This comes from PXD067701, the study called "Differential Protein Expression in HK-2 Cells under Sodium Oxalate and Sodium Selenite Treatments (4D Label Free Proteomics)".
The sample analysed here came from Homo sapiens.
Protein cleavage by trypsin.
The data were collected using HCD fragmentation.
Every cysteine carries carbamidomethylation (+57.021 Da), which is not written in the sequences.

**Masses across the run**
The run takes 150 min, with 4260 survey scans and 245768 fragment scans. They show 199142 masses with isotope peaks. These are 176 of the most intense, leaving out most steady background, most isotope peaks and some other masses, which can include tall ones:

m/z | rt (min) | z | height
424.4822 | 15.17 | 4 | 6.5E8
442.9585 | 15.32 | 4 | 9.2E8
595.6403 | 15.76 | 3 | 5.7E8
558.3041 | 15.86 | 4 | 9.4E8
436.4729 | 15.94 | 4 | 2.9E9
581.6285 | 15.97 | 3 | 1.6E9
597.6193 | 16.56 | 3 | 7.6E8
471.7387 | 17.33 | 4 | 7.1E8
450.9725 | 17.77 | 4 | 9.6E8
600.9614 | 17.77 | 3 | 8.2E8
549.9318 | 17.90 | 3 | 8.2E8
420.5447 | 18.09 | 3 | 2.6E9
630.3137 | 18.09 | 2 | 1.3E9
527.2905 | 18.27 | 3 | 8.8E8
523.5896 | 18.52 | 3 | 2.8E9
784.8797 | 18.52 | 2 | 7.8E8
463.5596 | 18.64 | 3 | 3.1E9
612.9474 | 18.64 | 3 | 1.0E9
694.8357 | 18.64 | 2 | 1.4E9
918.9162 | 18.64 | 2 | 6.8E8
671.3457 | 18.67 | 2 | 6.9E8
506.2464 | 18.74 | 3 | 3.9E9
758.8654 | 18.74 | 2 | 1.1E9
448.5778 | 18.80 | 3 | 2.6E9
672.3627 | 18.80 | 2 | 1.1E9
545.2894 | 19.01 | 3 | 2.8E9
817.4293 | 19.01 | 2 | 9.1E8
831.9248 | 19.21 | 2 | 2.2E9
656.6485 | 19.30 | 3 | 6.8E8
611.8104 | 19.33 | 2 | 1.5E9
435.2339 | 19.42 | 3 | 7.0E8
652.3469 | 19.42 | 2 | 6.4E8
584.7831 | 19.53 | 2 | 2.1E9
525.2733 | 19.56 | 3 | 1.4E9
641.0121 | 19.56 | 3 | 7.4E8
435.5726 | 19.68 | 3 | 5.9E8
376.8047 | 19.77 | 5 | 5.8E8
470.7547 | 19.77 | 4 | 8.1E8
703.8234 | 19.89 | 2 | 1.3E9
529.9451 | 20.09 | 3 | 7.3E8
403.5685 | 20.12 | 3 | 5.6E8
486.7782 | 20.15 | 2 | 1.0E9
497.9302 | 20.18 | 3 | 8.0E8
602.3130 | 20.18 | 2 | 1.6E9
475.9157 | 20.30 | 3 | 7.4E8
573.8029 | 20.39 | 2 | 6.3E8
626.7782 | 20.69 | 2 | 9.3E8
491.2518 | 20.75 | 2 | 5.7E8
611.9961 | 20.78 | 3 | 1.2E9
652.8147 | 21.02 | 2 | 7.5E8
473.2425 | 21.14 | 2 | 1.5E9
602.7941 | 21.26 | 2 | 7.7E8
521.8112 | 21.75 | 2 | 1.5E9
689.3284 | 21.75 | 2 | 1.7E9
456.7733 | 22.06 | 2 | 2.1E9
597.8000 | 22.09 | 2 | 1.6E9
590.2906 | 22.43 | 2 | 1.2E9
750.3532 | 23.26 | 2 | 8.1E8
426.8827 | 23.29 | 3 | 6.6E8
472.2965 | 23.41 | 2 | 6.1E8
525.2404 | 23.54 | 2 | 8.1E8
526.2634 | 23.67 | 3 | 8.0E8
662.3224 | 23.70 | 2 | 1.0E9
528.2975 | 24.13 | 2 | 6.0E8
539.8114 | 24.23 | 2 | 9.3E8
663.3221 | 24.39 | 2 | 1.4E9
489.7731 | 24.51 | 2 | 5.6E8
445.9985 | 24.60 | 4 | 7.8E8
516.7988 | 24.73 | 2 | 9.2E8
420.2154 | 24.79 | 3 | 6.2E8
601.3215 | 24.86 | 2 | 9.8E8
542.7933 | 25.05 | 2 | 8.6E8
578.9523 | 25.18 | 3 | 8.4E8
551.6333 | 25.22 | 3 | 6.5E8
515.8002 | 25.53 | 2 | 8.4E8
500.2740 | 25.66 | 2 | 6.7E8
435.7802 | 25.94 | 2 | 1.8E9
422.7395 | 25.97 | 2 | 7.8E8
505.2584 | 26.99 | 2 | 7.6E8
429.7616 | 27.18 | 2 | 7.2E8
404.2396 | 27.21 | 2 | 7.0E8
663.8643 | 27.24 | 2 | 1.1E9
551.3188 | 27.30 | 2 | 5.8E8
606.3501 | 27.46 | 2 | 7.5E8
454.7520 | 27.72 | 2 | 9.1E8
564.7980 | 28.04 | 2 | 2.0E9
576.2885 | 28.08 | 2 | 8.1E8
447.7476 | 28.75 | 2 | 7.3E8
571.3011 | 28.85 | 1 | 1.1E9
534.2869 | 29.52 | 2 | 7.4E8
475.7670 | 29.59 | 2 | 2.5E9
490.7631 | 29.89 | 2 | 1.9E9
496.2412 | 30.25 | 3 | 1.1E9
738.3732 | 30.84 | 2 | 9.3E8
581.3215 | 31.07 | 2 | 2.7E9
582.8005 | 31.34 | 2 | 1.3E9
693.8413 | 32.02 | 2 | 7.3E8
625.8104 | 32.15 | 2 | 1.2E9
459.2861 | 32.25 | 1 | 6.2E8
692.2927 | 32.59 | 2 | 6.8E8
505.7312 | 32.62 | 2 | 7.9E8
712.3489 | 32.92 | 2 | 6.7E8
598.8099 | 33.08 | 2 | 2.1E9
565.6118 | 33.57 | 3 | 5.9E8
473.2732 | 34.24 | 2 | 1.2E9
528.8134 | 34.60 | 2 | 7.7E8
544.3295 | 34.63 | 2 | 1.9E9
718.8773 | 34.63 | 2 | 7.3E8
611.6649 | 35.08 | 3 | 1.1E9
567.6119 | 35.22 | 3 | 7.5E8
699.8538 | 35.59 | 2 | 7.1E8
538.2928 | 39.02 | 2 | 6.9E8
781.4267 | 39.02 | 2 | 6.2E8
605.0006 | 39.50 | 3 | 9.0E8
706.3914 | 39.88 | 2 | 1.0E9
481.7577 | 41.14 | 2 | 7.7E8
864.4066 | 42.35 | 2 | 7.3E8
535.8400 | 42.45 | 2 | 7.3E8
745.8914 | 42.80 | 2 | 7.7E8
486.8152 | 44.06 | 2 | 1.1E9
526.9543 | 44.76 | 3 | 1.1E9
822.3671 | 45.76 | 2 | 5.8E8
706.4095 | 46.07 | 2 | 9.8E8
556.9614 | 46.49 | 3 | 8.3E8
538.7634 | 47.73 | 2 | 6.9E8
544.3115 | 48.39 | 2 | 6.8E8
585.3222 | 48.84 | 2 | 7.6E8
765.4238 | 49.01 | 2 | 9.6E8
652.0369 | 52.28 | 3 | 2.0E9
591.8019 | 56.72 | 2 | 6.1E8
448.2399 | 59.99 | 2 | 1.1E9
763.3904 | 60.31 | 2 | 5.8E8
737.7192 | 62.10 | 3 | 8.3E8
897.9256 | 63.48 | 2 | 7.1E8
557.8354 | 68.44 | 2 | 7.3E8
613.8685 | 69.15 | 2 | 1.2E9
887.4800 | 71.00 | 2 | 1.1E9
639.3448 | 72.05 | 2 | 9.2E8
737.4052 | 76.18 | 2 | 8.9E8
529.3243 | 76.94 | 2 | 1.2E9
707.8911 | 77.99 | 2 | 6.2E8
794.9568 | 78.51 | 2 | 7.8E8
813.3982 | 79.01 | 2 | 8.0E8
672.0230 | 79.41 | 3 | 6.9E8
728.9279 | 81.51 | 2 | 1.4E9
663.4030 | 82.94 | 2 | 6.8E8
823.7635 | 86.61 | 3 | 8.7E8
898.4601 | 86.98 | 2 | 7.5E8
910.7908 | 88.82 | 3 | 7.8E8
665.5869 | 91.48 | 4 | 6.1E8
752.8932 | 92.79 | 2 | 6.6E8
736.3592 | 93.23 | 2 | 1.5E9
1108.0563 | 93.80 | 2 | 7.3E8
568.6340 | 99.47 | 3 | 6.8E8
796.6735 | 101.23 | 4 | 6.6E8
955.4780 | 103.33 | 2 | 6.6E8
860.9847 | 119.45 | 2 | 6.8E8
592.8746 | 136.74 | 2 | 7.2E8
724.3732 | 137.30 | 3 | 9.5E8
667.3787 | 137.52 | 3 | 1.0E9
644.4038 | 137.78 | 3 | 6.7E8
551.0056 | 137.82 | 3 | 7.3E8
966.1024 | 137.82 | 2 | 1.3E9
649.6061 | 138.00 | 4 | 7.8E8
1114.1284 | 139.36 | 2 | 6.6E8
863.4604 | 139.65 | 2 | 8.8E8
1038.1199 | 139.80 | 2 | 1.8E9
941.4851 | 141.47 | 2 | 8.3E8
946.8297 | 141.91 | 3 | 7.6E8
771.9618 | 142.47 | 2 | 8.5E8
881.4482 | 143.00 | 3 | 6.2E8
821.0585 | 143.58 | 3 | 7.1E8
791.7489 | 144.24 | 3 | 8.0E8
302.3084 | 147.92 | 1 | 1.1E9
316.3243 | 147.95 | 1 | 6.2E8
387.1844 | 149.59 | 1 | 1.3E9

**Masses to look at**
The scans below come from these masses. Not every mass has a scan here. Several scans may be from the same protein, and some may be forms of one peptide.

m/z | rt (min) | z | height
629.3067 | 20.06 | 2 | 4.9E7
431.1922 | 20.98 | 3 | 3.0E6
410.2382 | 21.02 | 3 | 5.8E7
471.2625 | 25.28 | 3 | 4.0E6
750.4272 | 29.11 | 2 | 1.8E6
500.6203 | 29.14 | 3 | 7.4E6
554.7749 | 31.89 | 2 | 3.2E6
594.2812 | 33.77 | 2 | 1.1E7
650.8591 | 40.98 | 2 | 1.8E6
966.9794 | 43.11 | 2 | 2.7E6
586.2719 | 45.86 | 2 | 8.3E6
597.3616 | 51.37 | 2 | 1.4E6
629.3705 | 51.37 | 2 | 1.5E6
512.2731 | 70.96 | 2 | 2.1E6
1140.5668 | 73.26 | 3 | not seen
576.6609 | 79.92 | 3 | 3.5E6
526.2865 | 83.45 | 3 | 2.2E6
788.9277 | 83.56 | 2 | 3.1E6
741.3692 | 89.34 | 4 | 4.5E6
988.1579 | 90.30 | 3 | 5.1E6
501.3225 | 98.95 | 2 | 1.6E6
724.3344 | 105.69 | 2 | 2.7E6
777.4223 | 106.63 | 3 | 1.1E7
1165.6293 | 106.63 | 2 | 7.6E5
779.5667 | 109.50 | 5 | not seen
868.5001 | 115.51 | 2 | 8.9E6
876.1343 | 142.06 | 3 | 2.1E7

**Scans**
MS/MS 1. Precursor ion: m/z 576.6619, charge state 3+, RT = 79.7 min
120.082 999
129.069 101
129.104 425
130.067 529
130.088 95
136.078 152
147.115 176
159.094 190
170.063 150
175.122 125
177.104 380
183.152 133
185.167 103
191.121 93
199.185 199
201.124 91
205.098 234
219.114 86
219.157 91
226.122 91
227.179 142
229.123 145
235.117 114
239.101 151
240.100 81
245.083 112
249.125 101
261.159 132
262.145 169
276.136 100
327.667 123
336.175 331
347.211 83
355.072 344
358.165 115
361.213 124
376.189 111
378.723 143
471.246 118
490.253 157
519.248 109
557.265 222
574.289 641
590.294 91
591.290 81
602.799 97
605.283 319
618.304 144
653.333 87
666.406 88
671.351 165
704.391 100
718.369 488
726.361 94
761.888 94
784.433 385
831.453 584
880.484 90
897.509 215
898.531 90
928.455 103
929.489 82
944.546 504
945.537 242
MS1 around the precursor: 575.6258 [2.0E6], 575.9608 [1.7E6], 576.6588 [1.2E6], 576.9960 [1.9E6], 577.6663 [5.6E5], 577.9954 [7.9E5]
Assignment: TKTENPLILIDEVDK
P(correct): 99%
Protein: Lon protease homolog, mitochondrial (LONP1, P36776)
Marked peaks: 574.289 b5, 831.453 y7, 944.546 y8, 718.369 y6, 129.104 y1-H2O, 784.433 b7, 336.175 b6^2+, 605.283 y5, 557.265 b5-NH3, 897.509 b8, 147.115 y1, 262.145 y2, 671.351 b6, 490.253 y4, 361.213 y3, 327.667 b6-NH3^2+, 358.165 int(IDE), 130.088 y1-NH3, 880.484 b8-NH3, 653.333 b6-H2O

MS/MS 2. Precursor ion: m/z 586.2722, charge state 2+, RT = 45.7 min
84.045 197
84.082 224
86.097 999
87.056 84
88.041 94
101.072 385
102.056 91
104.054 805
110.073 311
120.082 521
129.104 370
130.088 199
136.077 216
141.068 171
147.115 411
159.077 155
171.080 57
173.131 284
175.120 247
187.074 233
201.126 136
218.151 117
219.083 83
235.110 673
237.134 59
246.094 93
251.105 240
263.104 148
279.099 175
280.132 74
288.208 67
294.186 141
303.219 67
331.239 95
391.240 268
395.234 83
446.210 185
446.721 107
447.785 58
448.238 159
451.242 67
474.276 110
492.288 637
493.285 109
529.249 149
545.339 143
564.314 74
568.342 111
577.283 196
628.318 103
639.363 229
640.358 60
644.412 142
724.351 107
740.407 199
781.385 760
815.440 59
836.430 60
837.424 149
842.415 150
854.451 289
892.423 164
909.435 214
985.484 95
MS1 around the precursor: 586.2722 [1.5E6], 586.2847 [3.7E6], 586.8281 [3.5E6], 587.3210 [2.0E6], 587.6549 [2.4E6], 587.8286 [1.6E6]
Assignment: DFQGFECIR
P(correct): 90%
Protein: Platelet-activating factor acetylhydrolase IB subunit beta (PAFAH1B1, P43034)
Marked peaks: 86.097 immonium L/I, 781.385 y6, 235.110 a2, 120.082 immonium F, 101.072 immonium Q, 175.120 y1, 909.435 y7, 84.045 immonium E-H2O, 577.283 y4, 446.210 y7-H2O^2+, 448.238 y3, 263.104 b2, 724.351 y5, 88.041 a1, 102.056 immonium E, 288.208 y2

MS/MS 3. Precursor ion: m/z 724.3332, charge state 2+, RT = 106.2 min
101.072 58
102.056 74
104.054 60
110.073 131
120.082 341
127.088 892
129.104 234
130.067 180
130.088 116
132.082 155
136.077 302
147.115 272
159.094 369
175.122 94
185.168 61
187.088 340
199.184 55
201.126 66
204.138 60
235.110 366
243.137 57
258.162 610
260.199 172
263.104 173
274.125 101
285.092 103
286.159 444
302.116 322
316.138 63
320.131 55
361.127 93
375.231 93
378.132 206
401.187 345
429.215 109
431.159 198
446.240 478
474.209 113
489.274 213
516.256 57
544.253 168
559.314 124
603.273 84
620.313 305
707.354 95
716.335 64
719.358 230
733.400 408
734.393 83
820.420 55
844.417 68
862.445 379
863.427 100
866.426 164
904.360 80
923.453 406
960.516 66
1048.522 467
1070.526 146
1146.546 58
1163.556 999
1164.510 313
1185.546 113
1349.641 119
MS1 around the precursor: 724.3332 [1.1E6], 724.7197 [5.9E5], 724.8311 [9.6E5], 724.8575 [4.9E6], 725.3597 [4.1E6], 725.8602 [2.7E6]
Assignment: DFDFGFCIPSSR
P(correct): 90%
Protein: Protein unc-119 homolog B (UNC119B, A6NIH7)
Marked peaks: 446.240 y4, 923.453 y8, 235.110 a2, 120.082 immonium F, 719.358 y6, 378.132 b3, 263.104 b2, 866.426 y7, 1070.526 y9, 559.314 y5, 1185.546 y10, 429.215 y4-NH3, 175.122 y1

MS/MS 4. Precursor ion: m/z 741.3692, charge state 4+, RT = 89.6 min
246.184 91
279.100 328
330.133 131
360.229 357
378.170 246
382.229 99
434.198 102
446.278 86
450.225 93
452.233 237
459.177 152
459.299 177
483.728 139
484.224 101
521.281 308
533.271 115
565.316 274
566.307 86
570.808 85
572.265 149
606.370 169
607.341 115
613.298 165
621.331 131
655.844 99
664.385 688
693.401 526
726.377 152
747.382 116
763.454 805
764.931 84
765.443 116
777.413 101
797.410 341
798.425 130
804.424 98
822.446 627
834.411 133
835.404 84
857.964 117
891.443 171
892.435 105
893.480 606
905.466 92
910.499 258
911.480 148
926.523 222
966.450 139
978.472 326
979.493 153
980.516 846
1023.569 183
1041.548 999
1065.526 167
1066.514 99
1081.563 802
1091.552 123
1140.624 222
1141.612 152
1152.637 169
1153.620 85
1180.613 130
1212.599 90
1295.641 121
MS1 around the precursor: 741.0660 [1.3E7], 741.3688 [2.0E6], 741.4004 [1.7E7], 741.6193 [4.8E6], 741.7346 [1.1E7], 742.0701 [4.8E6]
Assignment: GHSHFVSDVVISSDGQFALSGSWDGTLR at M+1
P(correct): 90%
Protein: Small ribosomal subunit protein RACK1 (RACK1, P63244)
Marked peaks: 978.472 y9, 891.443 y8, 1065.526 b10, 966.450 b9, 483.728 b9^2+, 834.411 y7, 1091.552 y10, 747.382 y6, 533.271 b10^2+, 892.435 y17^2+, 434.198 b8^2+, 446.278 y4

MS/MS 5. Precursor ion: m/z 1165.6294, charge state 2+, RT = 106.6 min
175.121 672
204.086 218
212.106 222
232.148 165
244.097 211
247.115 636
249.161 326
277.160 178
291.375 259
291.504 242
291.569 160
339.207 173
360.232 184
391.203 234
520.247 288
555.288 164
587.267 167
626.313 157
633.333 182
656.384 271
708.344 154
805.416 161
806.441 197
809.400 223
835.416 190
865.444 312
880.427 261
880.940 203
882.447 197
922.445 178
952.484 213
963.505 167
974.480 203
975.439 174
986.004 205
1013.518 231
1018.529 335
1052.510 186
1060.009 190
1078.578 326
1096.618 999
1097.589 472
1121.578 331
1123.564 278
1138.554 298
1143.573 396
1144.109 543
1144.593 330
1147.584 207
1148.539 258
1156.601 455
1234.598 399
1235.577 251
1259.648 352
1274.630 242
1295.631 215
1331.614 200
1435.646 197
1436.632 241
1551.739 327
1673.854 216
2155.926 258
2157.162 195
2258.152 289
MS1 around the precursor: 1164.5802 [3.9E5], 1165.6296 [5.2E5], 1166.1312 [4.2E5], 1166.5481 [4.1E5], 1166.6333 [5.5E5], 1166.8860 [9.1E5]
Assignment: VLFICTANVTDTIPEPLRDR
P(correct): 90%
Protein: Lon protease homolog, mitochondrial (LONP1, P36776)
Marked peaks: 1096.618 y9, 175.121 y1, 1156.601 precursor-H2O^2+, 1234.598 b11, 1018.529 b9, 865.444 y7-NH3, 656.384 y5, 986.004 y17^2+, 360.232 b3, 633.333 b5, 805.416 b7

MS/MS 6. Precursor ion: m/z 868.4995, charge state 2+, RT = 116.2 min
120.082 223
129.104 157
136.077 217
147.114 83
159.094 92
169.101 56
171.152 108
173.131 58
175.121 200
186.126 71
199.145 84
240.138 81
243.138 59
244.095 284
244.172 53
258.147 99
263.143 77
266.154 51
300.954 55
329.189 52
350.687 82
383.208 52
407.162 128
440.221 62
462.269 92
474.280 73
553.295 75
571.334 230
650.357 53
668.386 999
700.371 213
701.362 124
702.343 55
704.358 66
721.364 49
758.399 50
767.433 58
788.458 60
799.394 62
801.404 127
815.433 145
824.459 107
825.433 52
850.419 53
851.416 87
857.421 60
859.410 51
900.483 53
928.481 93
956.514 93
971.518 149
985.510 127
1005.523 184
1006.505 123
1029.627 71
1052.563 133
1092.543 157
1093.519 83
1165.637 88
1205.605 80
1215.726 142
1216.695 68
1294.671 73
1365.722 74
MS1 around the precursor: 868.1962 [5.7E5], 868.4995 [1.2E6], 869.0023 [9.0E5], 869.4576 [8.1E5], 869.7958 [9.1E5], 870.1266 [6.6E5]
Assignment: LGSIAEIDLGVPPPVMK
P(correct): 99%
Protein: Serrate RNA effector molecule homolog (SRRT, Q9BXP5)
Marked peaks: 668.386 y6, 571.334 y5, 129.104 y1-H2O, 1052.563 y10, 824.459 y8, 258.147 b3, 1165.637 b12, 147.114 y1, 240.138 b3-H2O, 553.295 b6-H2O, 1365.722 y13, 474.280 y4, 767.433 y7

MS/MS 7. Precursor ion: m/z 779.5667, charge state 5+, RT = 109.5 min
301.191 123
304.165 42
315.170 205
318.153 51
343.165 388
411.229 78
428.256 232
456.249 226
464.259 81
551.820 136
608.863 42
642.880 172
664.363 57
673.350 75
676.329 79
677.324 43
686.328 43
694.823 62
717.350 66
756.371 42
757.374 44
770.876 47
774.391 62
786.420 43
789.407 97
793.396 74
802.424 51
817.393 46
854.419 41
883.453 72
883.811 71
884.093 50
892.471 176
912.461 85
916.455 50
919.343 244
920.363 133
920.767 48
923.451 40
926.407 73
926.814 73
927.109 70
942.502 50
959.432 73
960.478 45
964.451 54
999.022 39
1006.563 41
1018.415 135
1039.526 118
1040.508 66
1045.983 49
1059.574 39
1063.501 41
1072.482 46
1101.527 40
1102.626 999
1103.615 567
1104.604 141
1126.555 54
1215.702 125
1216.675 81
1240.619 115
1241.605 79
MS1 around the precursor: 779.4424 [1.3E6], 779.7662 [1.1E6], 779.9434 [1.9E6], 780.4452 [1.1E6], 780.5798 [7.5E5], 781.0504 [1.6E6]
Assignment: RDDSNESDVVESLDEIYHTGTFAQIHEMQDLGDK
P(correct): 60%
Protein: Lon protease homolog, mitochondrial (LONP1, P36776), if the peptide is right
Marked peaks: 919.343 b8, 1018.415 b9, 964.451 y17^2+, 1045.983 y18^2+, 1072.482 y9, 757.374 y13-H2O^2+, 854.419 y22^3+

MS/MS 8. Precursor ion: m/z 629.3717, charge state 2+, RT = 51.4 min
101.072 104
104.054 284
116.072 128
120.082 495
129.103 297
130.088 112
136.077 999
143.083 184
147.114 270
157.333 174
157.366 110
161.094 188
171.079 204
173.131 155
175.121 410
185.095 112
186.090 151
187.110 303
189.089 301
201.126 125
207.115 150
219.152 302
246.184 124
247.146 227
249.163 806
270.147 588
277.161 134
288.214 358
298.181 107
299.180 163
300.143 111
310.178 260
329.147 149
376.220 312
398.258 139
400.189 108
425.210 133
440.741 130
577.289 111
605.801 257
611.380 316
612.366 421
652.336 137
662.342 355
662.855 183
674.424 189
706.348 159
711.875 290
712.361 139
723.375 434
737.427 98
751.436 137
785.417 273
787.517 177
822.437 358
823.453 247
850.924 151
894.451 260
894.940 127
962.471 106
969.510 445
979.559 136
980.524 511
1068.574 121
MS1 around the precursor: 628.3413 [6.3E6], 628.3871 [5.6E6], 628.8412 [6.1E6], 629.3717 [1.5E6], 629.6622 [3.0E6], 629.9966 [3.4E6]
Assignment: DVNAAIAAIK(+43.01)TK
P(correct): 40%
Protein: Tubulin alpha-4A chain (TUBA4A, P68366), if the peptide is right
Marked peaks: 822.437 b9-NH3, 187.110 a2, 129.103 y1-H2O, 147.114 y1, 674.424 y6, 787.517 y7, 329.147 b3, 130.088 y1-NH3, 400.189 b4

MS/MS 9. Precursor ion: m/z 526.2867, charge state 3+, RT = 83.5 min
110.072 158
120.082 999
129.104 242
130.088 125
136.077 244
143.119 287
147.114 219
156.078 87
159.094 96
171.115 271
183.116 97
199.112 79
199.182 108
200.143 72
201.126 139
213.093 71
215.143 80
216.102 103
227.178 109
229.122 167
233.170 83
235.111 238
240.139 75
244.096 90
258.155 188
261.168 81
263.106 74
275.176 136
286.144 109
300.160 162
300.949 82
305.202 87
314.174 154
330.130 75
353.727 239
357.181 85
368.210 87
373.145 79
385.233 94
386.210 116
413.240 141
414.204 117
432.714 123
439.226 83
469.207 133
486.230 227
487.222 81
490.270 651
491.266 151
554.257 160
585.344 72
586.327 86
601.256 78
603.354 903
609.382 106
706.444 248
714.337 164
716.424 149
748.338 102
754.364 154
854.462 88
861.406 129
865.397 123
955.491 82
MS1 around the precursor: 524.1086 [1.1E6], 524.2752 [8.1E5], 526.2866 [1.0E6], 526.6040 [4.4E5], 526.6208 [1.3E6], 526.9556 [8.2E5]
Assignment: LDQELDFILSQQK
P(correct): 99%
Protein: Nuclear pore glycoprotein p62 (NUP62, P37198)
Marked peaks: 120.082 immonium F, 603.354 y5, 490.270 y4, 129.104 y1-H2O, 486.230 b4, 147.114 y1, 229.122 b2, 714.337 b6, 716.424 y6, 201.126 a2, 275.176 y2, 469.207 b4-NH3, 861.406 b7, 130.088 y1-NH3, 386.210 y3-NH3, 586.327 y5-NH3, 357.181 b3, 585.344 y5-H2O

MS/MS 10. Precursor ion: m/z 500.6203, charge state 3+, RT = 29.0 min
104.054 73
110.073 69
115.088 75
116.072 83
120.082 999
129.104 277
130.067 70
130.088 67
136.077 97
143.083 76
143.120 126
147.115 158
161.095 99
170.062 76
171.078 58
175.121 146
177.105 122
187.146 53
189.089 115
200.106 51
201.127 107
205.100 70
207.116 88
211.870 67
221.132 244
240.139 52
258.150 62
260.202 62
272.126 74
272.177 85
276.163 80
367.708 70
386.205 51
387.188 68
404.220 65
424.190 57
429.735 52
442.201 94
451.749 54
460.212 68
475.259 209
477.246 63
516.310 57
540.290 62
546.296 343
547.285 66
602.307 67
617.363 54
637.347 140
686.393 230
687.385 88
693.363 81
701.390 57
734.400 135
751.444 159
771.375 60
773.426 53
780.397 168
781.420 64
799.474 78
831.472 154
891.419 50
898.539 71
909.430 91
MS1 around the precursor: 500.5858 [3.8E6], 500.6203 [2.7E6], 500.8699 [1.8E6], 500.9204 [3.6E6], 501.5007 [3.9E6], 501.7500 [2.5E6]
Assignment: AGVTCIVLPAENKK
P(correct): 90%
Protein: Lon protease homolog, mitochondrial (LONP1, P36776)
Marked peaks: 129.104 y1-H2O, 686.393 y6, 147.115 y1, 799.474 y7, 898.539 y8, 602.307 b6, 130.088 y1-NH3

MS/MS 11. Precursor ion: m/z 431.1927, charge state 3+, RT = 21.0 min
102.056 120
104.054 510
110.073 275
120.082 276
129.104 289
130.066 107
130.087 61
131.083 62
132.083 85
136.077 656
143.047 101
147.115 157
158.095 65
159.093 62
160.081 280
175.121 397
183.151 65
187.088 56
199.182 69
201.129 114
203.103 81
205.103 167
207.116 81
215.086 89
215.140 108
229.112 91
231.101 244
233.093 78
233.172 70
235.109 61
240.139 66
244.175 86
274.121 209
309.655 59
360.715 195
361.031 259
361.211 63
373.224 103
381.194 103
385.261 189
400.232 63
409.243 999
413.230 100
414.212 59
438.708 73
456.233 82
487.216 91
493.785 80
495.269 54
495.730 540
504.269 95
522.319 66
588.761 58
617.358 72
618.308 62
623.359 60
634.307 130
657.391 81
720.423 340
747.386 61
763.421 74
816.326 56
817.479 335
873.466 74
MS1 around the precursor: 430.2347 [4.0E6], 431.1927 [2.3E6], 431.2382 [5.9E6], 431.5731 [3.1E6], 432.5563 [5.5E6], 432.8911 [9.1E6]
Assignment: DWNDREWDR
P(correct): 99%
Protein: Serrate RNA effector molecule homolog (SRRT, Q9BXP5)
Marked peaks: 495.730 y7^2+, 175.121 y1, 274.121 a2, 102.056 immonium E, 381.194 y5^2+, 487.216 y7-NH3^2+, 438.708 y6^2+, 158.095 y1-NH3, 159.093 immonium W, 588.761 y8^2+, 816.326 b6

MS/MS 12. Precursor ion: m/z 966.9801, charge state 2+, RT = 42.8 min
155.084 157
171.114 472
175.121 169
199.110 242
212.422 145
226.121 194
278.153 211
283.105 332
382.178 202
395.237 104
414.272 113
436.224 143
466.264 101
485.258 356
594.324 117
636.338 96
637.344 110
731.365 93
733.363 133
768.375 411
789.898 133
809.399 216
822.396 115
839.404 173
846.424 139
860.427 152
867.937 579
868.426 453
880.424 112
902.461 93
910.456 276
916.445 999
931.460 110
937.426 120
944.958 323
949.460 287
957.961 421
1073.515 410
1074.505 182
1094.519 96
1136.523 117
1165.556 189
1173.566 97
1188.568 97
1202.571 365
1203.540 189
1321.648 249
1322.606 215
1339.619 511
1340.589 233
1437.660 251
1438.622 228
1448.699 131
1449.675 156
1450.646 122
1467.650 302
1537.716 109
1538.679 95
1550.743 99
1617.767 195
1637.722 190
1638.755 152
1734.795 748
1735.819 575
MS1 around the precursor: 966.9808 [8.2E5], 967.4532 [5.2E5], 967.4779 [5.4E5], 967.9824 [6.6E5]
Assignment: TPPGLQHEYAAPADYFR
P(correct): 99%
Protein: Nucleoporin p58/p45 (NUP58, Q9BVL2)
Marked peaks: 916.445 y16^2+, 1734.795 y15, 867.937 y15^2+, 1339.619 y11, 171.114 a2, 957.961 precursor-H2O^2+, 768.375 y6, 1073.515 y9, 1202.571 y10, 485.258 y3, 1467.650 y12, 910.456 y8, 199.110 b2, 1322.606 y11-NH3, 278.153 b3-H2O, 1165.556 b11, 839.404 y7, 175.121 y1, 155.084 int(PG), 1449.675 y12-H2O, 860.427 b8, 1448.699 b14, 1450.646 y12-NH3, 594.324 b6, 822.396 y7-NH3, 466.264 b5, 1094.519 b10

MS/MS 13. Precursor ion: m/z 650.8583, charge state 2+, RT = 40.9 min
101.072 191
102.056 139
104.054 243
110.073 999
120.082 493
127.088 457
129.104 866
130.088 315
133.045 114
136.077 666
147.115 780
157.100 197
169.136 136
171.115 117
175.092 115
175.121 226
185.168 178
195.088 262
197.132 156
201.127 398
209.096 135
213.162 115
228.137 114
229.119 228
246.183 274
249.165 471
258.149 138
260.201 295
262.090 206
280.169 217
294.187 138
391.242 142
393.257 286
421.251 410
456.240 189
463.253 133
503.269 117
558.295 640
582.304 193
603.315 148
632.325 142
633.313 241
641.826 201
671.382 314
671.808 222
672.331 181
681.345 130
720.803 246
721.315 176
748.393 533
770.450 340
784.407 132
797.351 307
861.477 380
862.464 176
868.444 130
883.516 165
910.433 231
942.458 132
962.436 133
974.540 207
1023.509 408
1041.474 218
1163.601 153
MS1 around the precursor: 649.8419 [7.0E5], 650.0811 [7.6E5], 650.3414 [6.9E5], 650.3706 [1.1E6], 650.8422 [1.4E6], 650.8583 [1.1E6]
Assignment: GVTCIVLPAENK
P(correct): 99%
Protein: Lon protease homolog, mitochondrial (LONP1, P36776)
Marked peaks: 129.104 a2, 147.115 y1, 558.295 y5, 770.450 y7, 130.088 y1-NH3, 671.382 y6, 157.100 b2, 102.056 immonium E, 258.149 b3, 133.045 immonium C(cam)

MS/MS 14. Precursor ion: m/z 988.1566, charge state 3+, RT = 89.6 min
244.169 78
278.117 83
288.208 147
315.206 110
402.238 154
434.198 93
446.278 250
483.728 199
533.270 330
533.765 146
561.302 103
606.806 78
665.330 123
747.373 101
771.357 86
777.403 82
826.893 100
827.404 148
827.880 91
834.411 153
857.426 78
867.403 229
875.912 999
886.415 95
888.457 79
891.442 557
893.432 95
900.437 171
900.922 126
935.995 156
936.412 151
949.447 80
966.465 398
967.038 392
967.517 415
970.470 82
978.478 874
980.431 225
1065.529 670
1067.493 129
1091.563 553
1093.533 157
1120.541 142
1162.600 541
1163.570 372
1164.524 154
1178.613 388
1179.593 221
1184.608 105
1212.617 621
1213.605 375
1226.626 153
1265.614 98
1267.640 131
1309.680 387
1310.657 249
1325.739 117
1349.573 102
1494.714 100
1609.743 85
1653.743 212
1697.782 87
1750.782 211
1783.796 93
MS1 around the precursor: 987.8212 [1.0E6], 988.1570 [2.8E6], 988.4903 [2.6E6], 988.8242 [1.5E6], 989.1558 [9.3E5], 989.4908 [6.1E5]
Assignment: DKENTGVLHAFPPCEFSQQFLDSPAK
P(correct): 90%
Other contenders: GHSHFVSDVVISSDGQFALSGSWDGTLR at M+1 (prob. 5%)
Different peptides fit this precursor.
Protein: RNA-binding protein 15 (RBM15, Q96T37)
Marked peaks, assuming the first: 875.912 y15^2+, 1065.529 b10, 1212.617 b11, 533.270 b10^2+, 867.403 y15-NH3^2+, 1653.743 y14, 1750.782 y15, 402.238 y4, 1267.640 y11, 315.206 y3, 1184.608 a11, 777.403 y7, 949.447 y16^2+, 888.457 y8-NH3, 857.426 b8, 606.806 b11^2+

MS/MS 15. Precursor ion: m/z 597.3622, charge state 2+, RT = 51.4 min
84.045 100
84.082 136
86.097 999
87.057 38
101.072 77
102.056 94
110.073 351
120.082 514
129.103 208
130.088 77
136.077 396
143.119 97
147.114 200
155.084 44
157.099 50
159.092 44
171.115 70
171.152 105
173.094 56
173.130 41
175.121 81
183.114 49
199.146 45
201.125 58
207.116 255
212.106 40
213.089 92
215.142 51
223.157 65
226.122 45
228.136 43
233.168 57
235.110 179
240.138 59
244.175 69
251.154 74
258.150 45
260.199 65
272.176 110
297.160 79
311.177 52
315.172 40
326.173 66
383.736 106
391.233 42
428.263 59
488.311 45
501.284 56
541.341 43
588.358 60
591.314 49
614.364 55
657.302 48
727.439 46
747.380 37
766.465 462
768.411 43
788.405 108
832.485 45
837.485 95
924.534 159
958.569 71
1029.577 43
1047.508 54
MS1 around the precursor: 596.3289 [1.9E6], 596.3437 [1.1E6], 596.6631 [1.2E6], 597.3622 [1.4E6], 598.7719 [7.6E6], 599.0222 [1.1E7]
Assignment: VGLSAPQLGVPR
P(correct): 99%
Protein: Peptide deformylase, mitochondrial (PDF, Q9HBH1)
Marked peaks: 86.097 immonium L/I, 766.465 y7, 129.103 a2, 924.534 y9, 272.176 y2, 383.736 y7^2+, 84.045 immonium Q-NH3, 837.485 y8, 175.121 y1, 297.160 int(APQ), 101.072 immonium Q, 588.358 precursor-H2O^2+, 428.263 y4, 157.099 b2, 541.341 y5

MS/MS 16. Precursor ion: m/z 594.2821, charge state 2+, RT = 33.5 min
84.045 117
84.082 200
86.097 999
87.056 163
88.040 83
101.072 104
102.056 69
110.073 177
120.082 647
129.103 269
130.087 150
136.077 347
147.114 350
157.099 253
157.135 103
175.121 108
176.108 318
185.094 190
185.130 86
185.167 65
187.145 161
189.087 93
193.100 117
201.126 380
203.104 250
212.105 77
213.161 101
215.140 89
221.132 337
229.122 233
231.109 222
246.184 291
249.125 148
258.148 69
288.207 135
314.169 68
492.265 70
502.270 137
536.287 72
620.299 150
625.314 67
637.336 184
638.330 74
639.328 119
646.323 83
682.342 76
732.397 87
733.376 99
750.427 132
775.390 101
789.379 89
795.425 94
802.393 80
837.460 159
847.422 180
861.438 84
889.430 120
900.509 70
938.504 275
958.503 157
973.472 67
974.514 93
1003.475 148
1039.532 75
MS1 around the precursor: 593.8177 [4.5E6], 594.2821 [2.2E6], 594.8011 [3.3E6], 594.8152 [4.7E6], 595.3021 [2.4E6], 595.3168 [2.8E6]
Assignment: SPNSYFMDVK
P(correct): 99%
Protein: Small ribosomal subunit protein eS27 (RPS27, P42677) (or a close relative)
Marked peaks: 120.082 immonium F, 147.114 y1, 136.077 immonium Y, 246.184 y2, 129.103 y1-H2O, 157.099 a2, 84.082 immonium K-NH3, 185.094 b2, 87.056 immonium N, 130.087 y1-NH3, 1003.475 y8, 889.430 y7, 639.328 y5, 88.040 immonium D, 802.393 y6, 492.265 y4

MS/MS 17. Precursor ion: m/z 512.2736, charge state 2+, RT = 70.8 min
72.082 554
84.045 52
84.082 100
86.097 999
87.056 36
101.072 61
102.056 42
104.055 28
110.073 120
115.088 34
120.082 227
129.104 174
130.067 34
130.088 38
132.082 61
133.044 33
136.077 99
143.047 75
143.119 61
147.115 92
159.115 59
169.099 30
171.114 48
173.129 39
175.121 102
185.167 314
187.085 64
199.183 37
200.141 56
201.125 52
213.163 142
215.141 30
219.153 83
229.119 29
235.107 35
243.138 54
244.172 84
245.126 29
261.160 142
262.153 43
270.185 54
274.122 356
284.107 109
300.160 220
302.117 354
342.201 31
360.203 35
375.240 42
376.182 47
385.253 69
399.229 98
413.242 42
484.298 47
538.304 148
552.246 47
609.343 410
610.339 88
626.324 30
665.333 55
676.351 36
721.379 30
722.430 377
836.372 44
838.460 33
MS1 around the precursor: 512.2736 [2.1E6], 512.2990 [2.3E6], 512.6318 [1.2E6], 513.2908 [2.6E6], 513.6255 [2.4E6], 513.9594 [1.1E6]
Assignment: DWIAYISR
P(correct): 99%
Protein: Mitogen-activated protein kinase kinase kinase kinase 4 (MAP4K4, O95819)
Marked peaks: 86.097 immonium L/I, 609.343 y5, 722.430 y6, 274.122 a2, 302.117 b2, 538.304 y4, 284.107 b2-H2O, 175.121 y1, 136.077 immonium Y, 201.125 int(IS), 262.153 y2, 375.240 y3, 173.129 int(IS-CO), 245.126 y2-NH3

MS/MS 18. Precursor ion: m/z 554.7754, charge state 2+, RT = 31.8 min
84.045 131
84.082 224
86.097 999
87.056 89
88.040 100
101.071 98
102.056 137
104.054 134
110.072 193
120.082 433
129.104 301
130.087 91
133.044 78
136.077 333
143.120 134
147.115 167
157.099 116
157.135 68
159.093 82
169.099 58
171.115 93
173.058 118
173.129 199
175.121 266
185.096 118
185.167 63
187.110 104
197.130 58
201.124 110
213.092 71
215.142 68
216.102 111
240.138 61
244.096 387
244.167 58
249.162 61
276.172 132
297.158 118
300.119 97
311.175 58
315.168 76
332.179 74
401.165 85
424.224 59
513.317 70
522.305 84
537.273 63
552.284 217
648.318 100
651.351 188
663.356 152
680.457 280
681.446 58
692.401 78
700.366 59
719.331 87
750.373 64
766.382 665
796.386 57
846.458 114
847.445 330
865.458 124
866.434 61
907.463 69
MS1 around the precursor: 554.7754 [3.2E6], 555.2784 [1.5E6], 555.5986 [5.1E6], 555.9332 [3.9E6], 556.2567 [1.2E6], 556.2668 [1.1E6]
Assignment: GDAVDVFETR
P(correct): 99%
Protein: Nucleoporin p58/p45 (NUP58, Q9BVL2)
Marked peaks: 766.382 y6, 120.082 immonium F, 244.096 b3, 847.445 y7-H2O, 175.121 y1, 552.284 y4, 651.351 y5, 102.056 immonium E, 276.172 y2, 84.045 immonium E-H2O, 865.458 y7, 173.058 b2, 216.102 a3, 88.040 immonium D, 424.224 y7-H2O^2+

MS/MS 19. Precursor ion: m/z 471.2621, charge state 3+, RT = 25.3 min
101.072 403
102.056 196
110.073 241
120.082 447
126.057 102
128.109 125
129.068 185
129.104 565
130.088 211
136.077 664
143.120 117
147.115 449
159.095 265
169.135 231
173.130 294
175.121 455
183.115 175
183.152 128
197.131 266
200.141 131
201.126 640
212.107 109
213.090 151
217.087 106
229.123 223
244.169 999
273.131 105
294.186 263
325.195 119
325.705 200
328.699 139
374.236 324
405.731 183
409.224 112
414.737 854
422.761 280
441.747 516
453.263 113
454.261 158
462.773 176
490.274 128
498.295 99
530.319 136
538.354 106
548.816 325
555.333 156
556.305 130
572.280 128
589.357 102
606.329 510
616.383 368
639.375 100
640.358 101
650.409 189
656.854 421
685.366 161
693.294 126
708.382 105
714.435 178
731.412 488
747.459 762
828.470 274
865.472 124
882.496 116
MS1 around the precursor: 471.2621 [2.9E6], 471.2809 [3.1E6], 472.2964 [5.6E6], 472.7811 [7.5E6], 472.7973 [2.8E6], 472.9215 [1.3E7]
Assignment: VTDTIPEPLRDR
P(correct): 99%
Protein: Lon protease homolog, mitochondrial (LONP1, P36776)
Marked peaks: 201.126 b2, 441.747 y7^2+, 606.329 y10^2+, 175.121 y1, 656.854 y11^2+, 548.816 y9^2+, 173.130 a2, 102.056 immonium E, 183.115 b2-H2O, 328.699 y5^2+, 882.496 y7, 498.295 y8^2+

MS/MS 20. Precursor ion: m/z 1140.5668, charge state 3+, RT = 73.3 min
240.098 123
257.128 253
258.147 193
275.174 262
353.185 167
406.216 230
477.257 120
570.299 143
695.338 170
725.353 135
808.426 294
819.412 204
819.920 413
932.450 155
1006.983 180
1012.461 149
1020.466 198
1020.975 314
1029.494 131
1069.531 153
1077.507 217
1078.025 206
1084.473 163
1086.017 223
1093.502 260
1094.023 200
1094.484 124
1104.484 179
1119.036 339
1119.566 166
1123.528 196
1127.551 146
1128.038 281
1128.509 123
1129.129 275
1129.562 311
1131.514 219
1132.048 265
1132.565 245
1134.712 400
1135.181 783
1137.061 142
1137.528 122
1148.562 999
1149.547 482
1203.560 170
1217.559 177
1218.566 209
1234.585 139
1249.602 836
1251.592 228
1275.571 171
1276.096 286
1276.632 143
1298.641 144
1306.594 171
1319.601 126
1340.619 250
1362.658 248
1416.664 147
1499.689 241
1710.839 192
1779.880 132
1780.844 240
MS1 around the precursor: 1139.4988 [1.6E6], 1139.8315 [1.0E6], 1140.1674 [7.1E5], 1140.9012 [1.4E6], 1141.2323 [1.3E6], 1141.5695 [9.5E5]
Assignment: QQIEELENHLATQANNSHITPQDLSMAMQK
P(correct): 90%
Protein: Nucleoporin p58/p45 (NUP58, Q9BVL2)
Marked peaks: 1148.562 y10, 1249.602 y11, 1020.975 b18-NH3^2+, 808.426 y7, 1128.038 b20-NH3^2+, 275.174 y2, 1093.502 y20^2+, 257.128 b2, 1362.658 y12, 406.216 y3, 1086.017 b19^2+, 1131.514 y10-NH3, 1077.507 b19-NH3^2+, 1218.566 b10-NH3 iso1, 1020.466 b18-H2O^2+, 258.147 y2-NH3, 1104.484 b9-NH3, 1217.559 b10-NH3, 695.338 b12-NH3^2+, 353.185 b3-NH3, 1127.551 b20-H2O^2+, 1234.585 b10, 1029.494 b18^2+, 240.098 b2-NH3, 477.257 y4

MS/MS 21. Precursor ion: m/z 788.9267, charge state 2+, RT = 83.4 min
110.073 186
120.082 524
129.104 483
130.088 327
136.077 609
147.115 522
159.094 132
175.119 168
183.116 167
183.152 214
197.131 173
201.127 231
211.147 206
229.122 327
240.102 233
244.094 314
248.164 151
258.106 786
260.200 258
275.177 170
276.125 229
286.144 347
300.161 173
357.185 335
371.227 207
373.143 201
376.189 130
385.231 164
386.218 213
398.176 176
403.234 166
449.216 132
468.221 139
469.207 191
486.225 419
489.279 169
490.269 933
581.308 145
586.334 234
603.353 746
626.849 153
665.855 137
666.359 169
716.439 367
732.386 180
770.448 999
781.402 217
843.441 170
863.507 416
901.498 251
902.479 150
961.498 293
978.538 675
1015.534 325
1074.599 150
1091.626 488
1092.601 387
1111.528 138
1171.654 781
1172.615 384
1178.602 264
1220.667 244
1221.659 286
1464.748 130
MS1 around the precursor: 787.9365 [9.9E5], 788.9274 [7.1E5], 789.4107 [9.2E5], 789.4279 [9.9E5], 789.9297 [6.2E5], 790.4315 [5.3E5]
The same neutral mass as scan 9, at another charge and at about the same time. Shared peaks include that scan's b2, b3, b4, y1, y2, y4, y5 and y6.
Assignment: LDQELDFILSQQK
P(correct): 99%
Protein: Nuclear pore glycoprotein p62 (NUP62, P37198)
Marked peaks: 490.269 y4, 603.353 y5, 978.538 y8, 120.082 immonium F, 147.115 y1, 1091.626 y9, 129.104 y1-H2O, 486.225 b4, 863.507 y7, 716.439 y6, 357.185 b3, 229.122 b2, 130.088 y1-NH3, 961.498 y8-NH3, 1220.667 y10, 586.334 y5-NH3, 201.127 a2, 373.143 int(DQE), 732.386 y12^2+, 275.177 y2, 666.359 y11-NH3^2+, 489.279 int(LDFI), 403.234 y3, 1074.599 y9-NH3, 581.308 b5-H2O, 468.221 b4-H2O, 665.855 y11-H2O^2+, 376.189 int(LDF)

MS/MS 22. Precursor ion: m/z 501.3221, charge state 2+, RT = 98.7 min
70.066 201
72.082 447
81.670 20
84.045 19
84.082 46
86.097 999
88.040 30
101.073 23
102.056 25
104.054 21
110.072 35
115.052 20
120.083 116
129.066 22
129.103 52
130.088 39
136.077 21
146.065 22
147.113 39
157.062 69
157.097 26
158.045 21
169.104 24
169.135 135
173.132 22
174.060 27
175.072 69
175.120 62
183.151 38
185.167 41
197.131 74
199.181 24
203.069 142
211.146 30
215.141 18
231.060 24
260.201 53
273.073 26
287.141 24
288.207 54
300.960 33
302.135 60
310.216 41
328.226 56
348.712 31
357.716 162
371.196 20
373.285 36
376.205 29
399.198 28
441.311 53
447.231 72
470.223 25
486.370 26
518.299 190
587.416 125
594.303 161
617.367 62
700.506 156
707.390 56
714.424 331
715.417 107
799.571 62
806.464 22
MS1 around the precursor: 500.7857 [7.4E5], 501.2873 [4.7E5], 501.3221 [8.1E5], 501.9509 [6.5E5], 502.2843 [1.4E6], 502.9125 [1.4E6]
Assignment: SDVLTLLIK
P(correct): 99%
Protein: Lon protease homolog, mitochondrial (LONP1, P36776)
Marked peaks: 86.097 immonium L/I, 72.082 immonium V, 700.506 y6, 203.069 b2, 587.416 y5, 197.131 int(LT-H2O), 175.072 a2, 799.571 y7, 302.135 b3, 328.226 int(LTL), 441.311 int(LTLL), 260.201 y2, 129.103 y1-H2O, 84.082 immonium K-NH3, 310.216 int(LTL-H2O), 147.113 y1, 130.088 y1-NH3, 373.285 y3, 88.040 immonium D, 486.370 y4, 215.141 int(LT)

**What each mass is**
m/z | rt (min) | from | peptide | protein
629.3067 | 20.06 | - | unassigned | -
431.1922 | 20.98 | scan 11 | DWNDREWDR | SRRT
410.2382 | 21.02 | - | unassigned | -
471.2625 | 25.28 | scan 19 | VTDTIPEPLRDR | LONP1
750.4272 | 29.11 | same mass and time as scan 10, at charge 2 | AGVTCIVLPAENKK | LONP1
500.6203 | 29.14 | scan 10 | AGVTCIVLPAENKK | LONP1
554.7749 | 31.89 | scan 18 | GDAVDVFETR | NUP58
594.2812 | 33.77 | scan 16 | SPNSYFMDVK | RPS27 (or a close relative)
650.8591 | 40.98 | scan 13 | GVTCIVLPAENK | LONP1
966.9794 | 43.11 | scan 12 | TPPGLQHEYAAPADYFR | NUP58
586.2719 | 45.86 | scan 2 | DFQGFECIR | PAFAH1B1
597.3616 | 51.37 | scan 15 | VGLSAPQLGVPR | PDF
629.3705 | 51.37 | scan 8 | DVNAAIAAIK(+43.01)TK (only a guess) | TUBA4A, if the peptide is right
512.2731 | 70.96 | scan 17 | DWIAYISR | MAP4K4
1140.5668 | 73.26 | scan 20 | QQIEELENHLATQANNSHITPQDLSMAMQK | NUP58
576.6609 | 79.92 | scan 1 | TKTENPLILIDEVDK | LONP1
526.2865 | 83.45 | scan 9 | LDQELDFILSQQK | NUP62
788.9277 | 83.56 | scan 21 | LDQELDFILSQQK | NUP62
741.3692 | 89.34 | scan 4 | GHSHFVSDVVISSDGQFALSGSWDGTLR at M+1 | RACK1
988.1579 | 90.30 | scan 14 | DKENTGVLHAFPPCEFSQQFLDSPAK | RBM15
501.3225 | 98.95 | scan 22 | SDVLTLLIK | LONP1
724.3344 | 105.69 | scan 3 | DFDFGFCIPSSR | UNC119B
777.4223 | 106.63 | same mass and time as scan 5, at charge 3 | VLFICTANVTDTIPEPLRDR | LONP1
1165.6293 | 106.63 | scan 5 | VLFICTANVTDTIPEPLRDR | LONP1
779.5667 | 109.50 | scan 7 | RDDSNESDVVESLDEIYHTGTFAQIHEMQDLGDK (uncertain) | LONP1, if the peptide is right
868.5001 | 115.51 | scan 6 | LGSIAEIDLGVPPPVMK | SRRT
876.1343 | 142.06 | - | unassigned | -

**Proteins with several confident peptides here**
- Scans 1, 5, 10, 13, 19 and 22: 6 peptides of Lon protease homolog, mitochondrial (LONP1, P36776). These scans cover residues 580-594, 633-652, 693-701 and 905-918 of its 959 residues. Scan 7 may belong here too.
- Scans 6 and 11: 2 peptides of Serrate RNA effector molecule homolog (SRRT, Q9BXP5). These scans cover residues 37-45 and 134-150 of its 876 residues.
- Scans 12, 18 and 20: 3 peptides of Nucleoporin p58/p45 (NUP58, Q9BVL2). These scans cover residues 331-347, 362-391 and 426-435 of its 599 residues.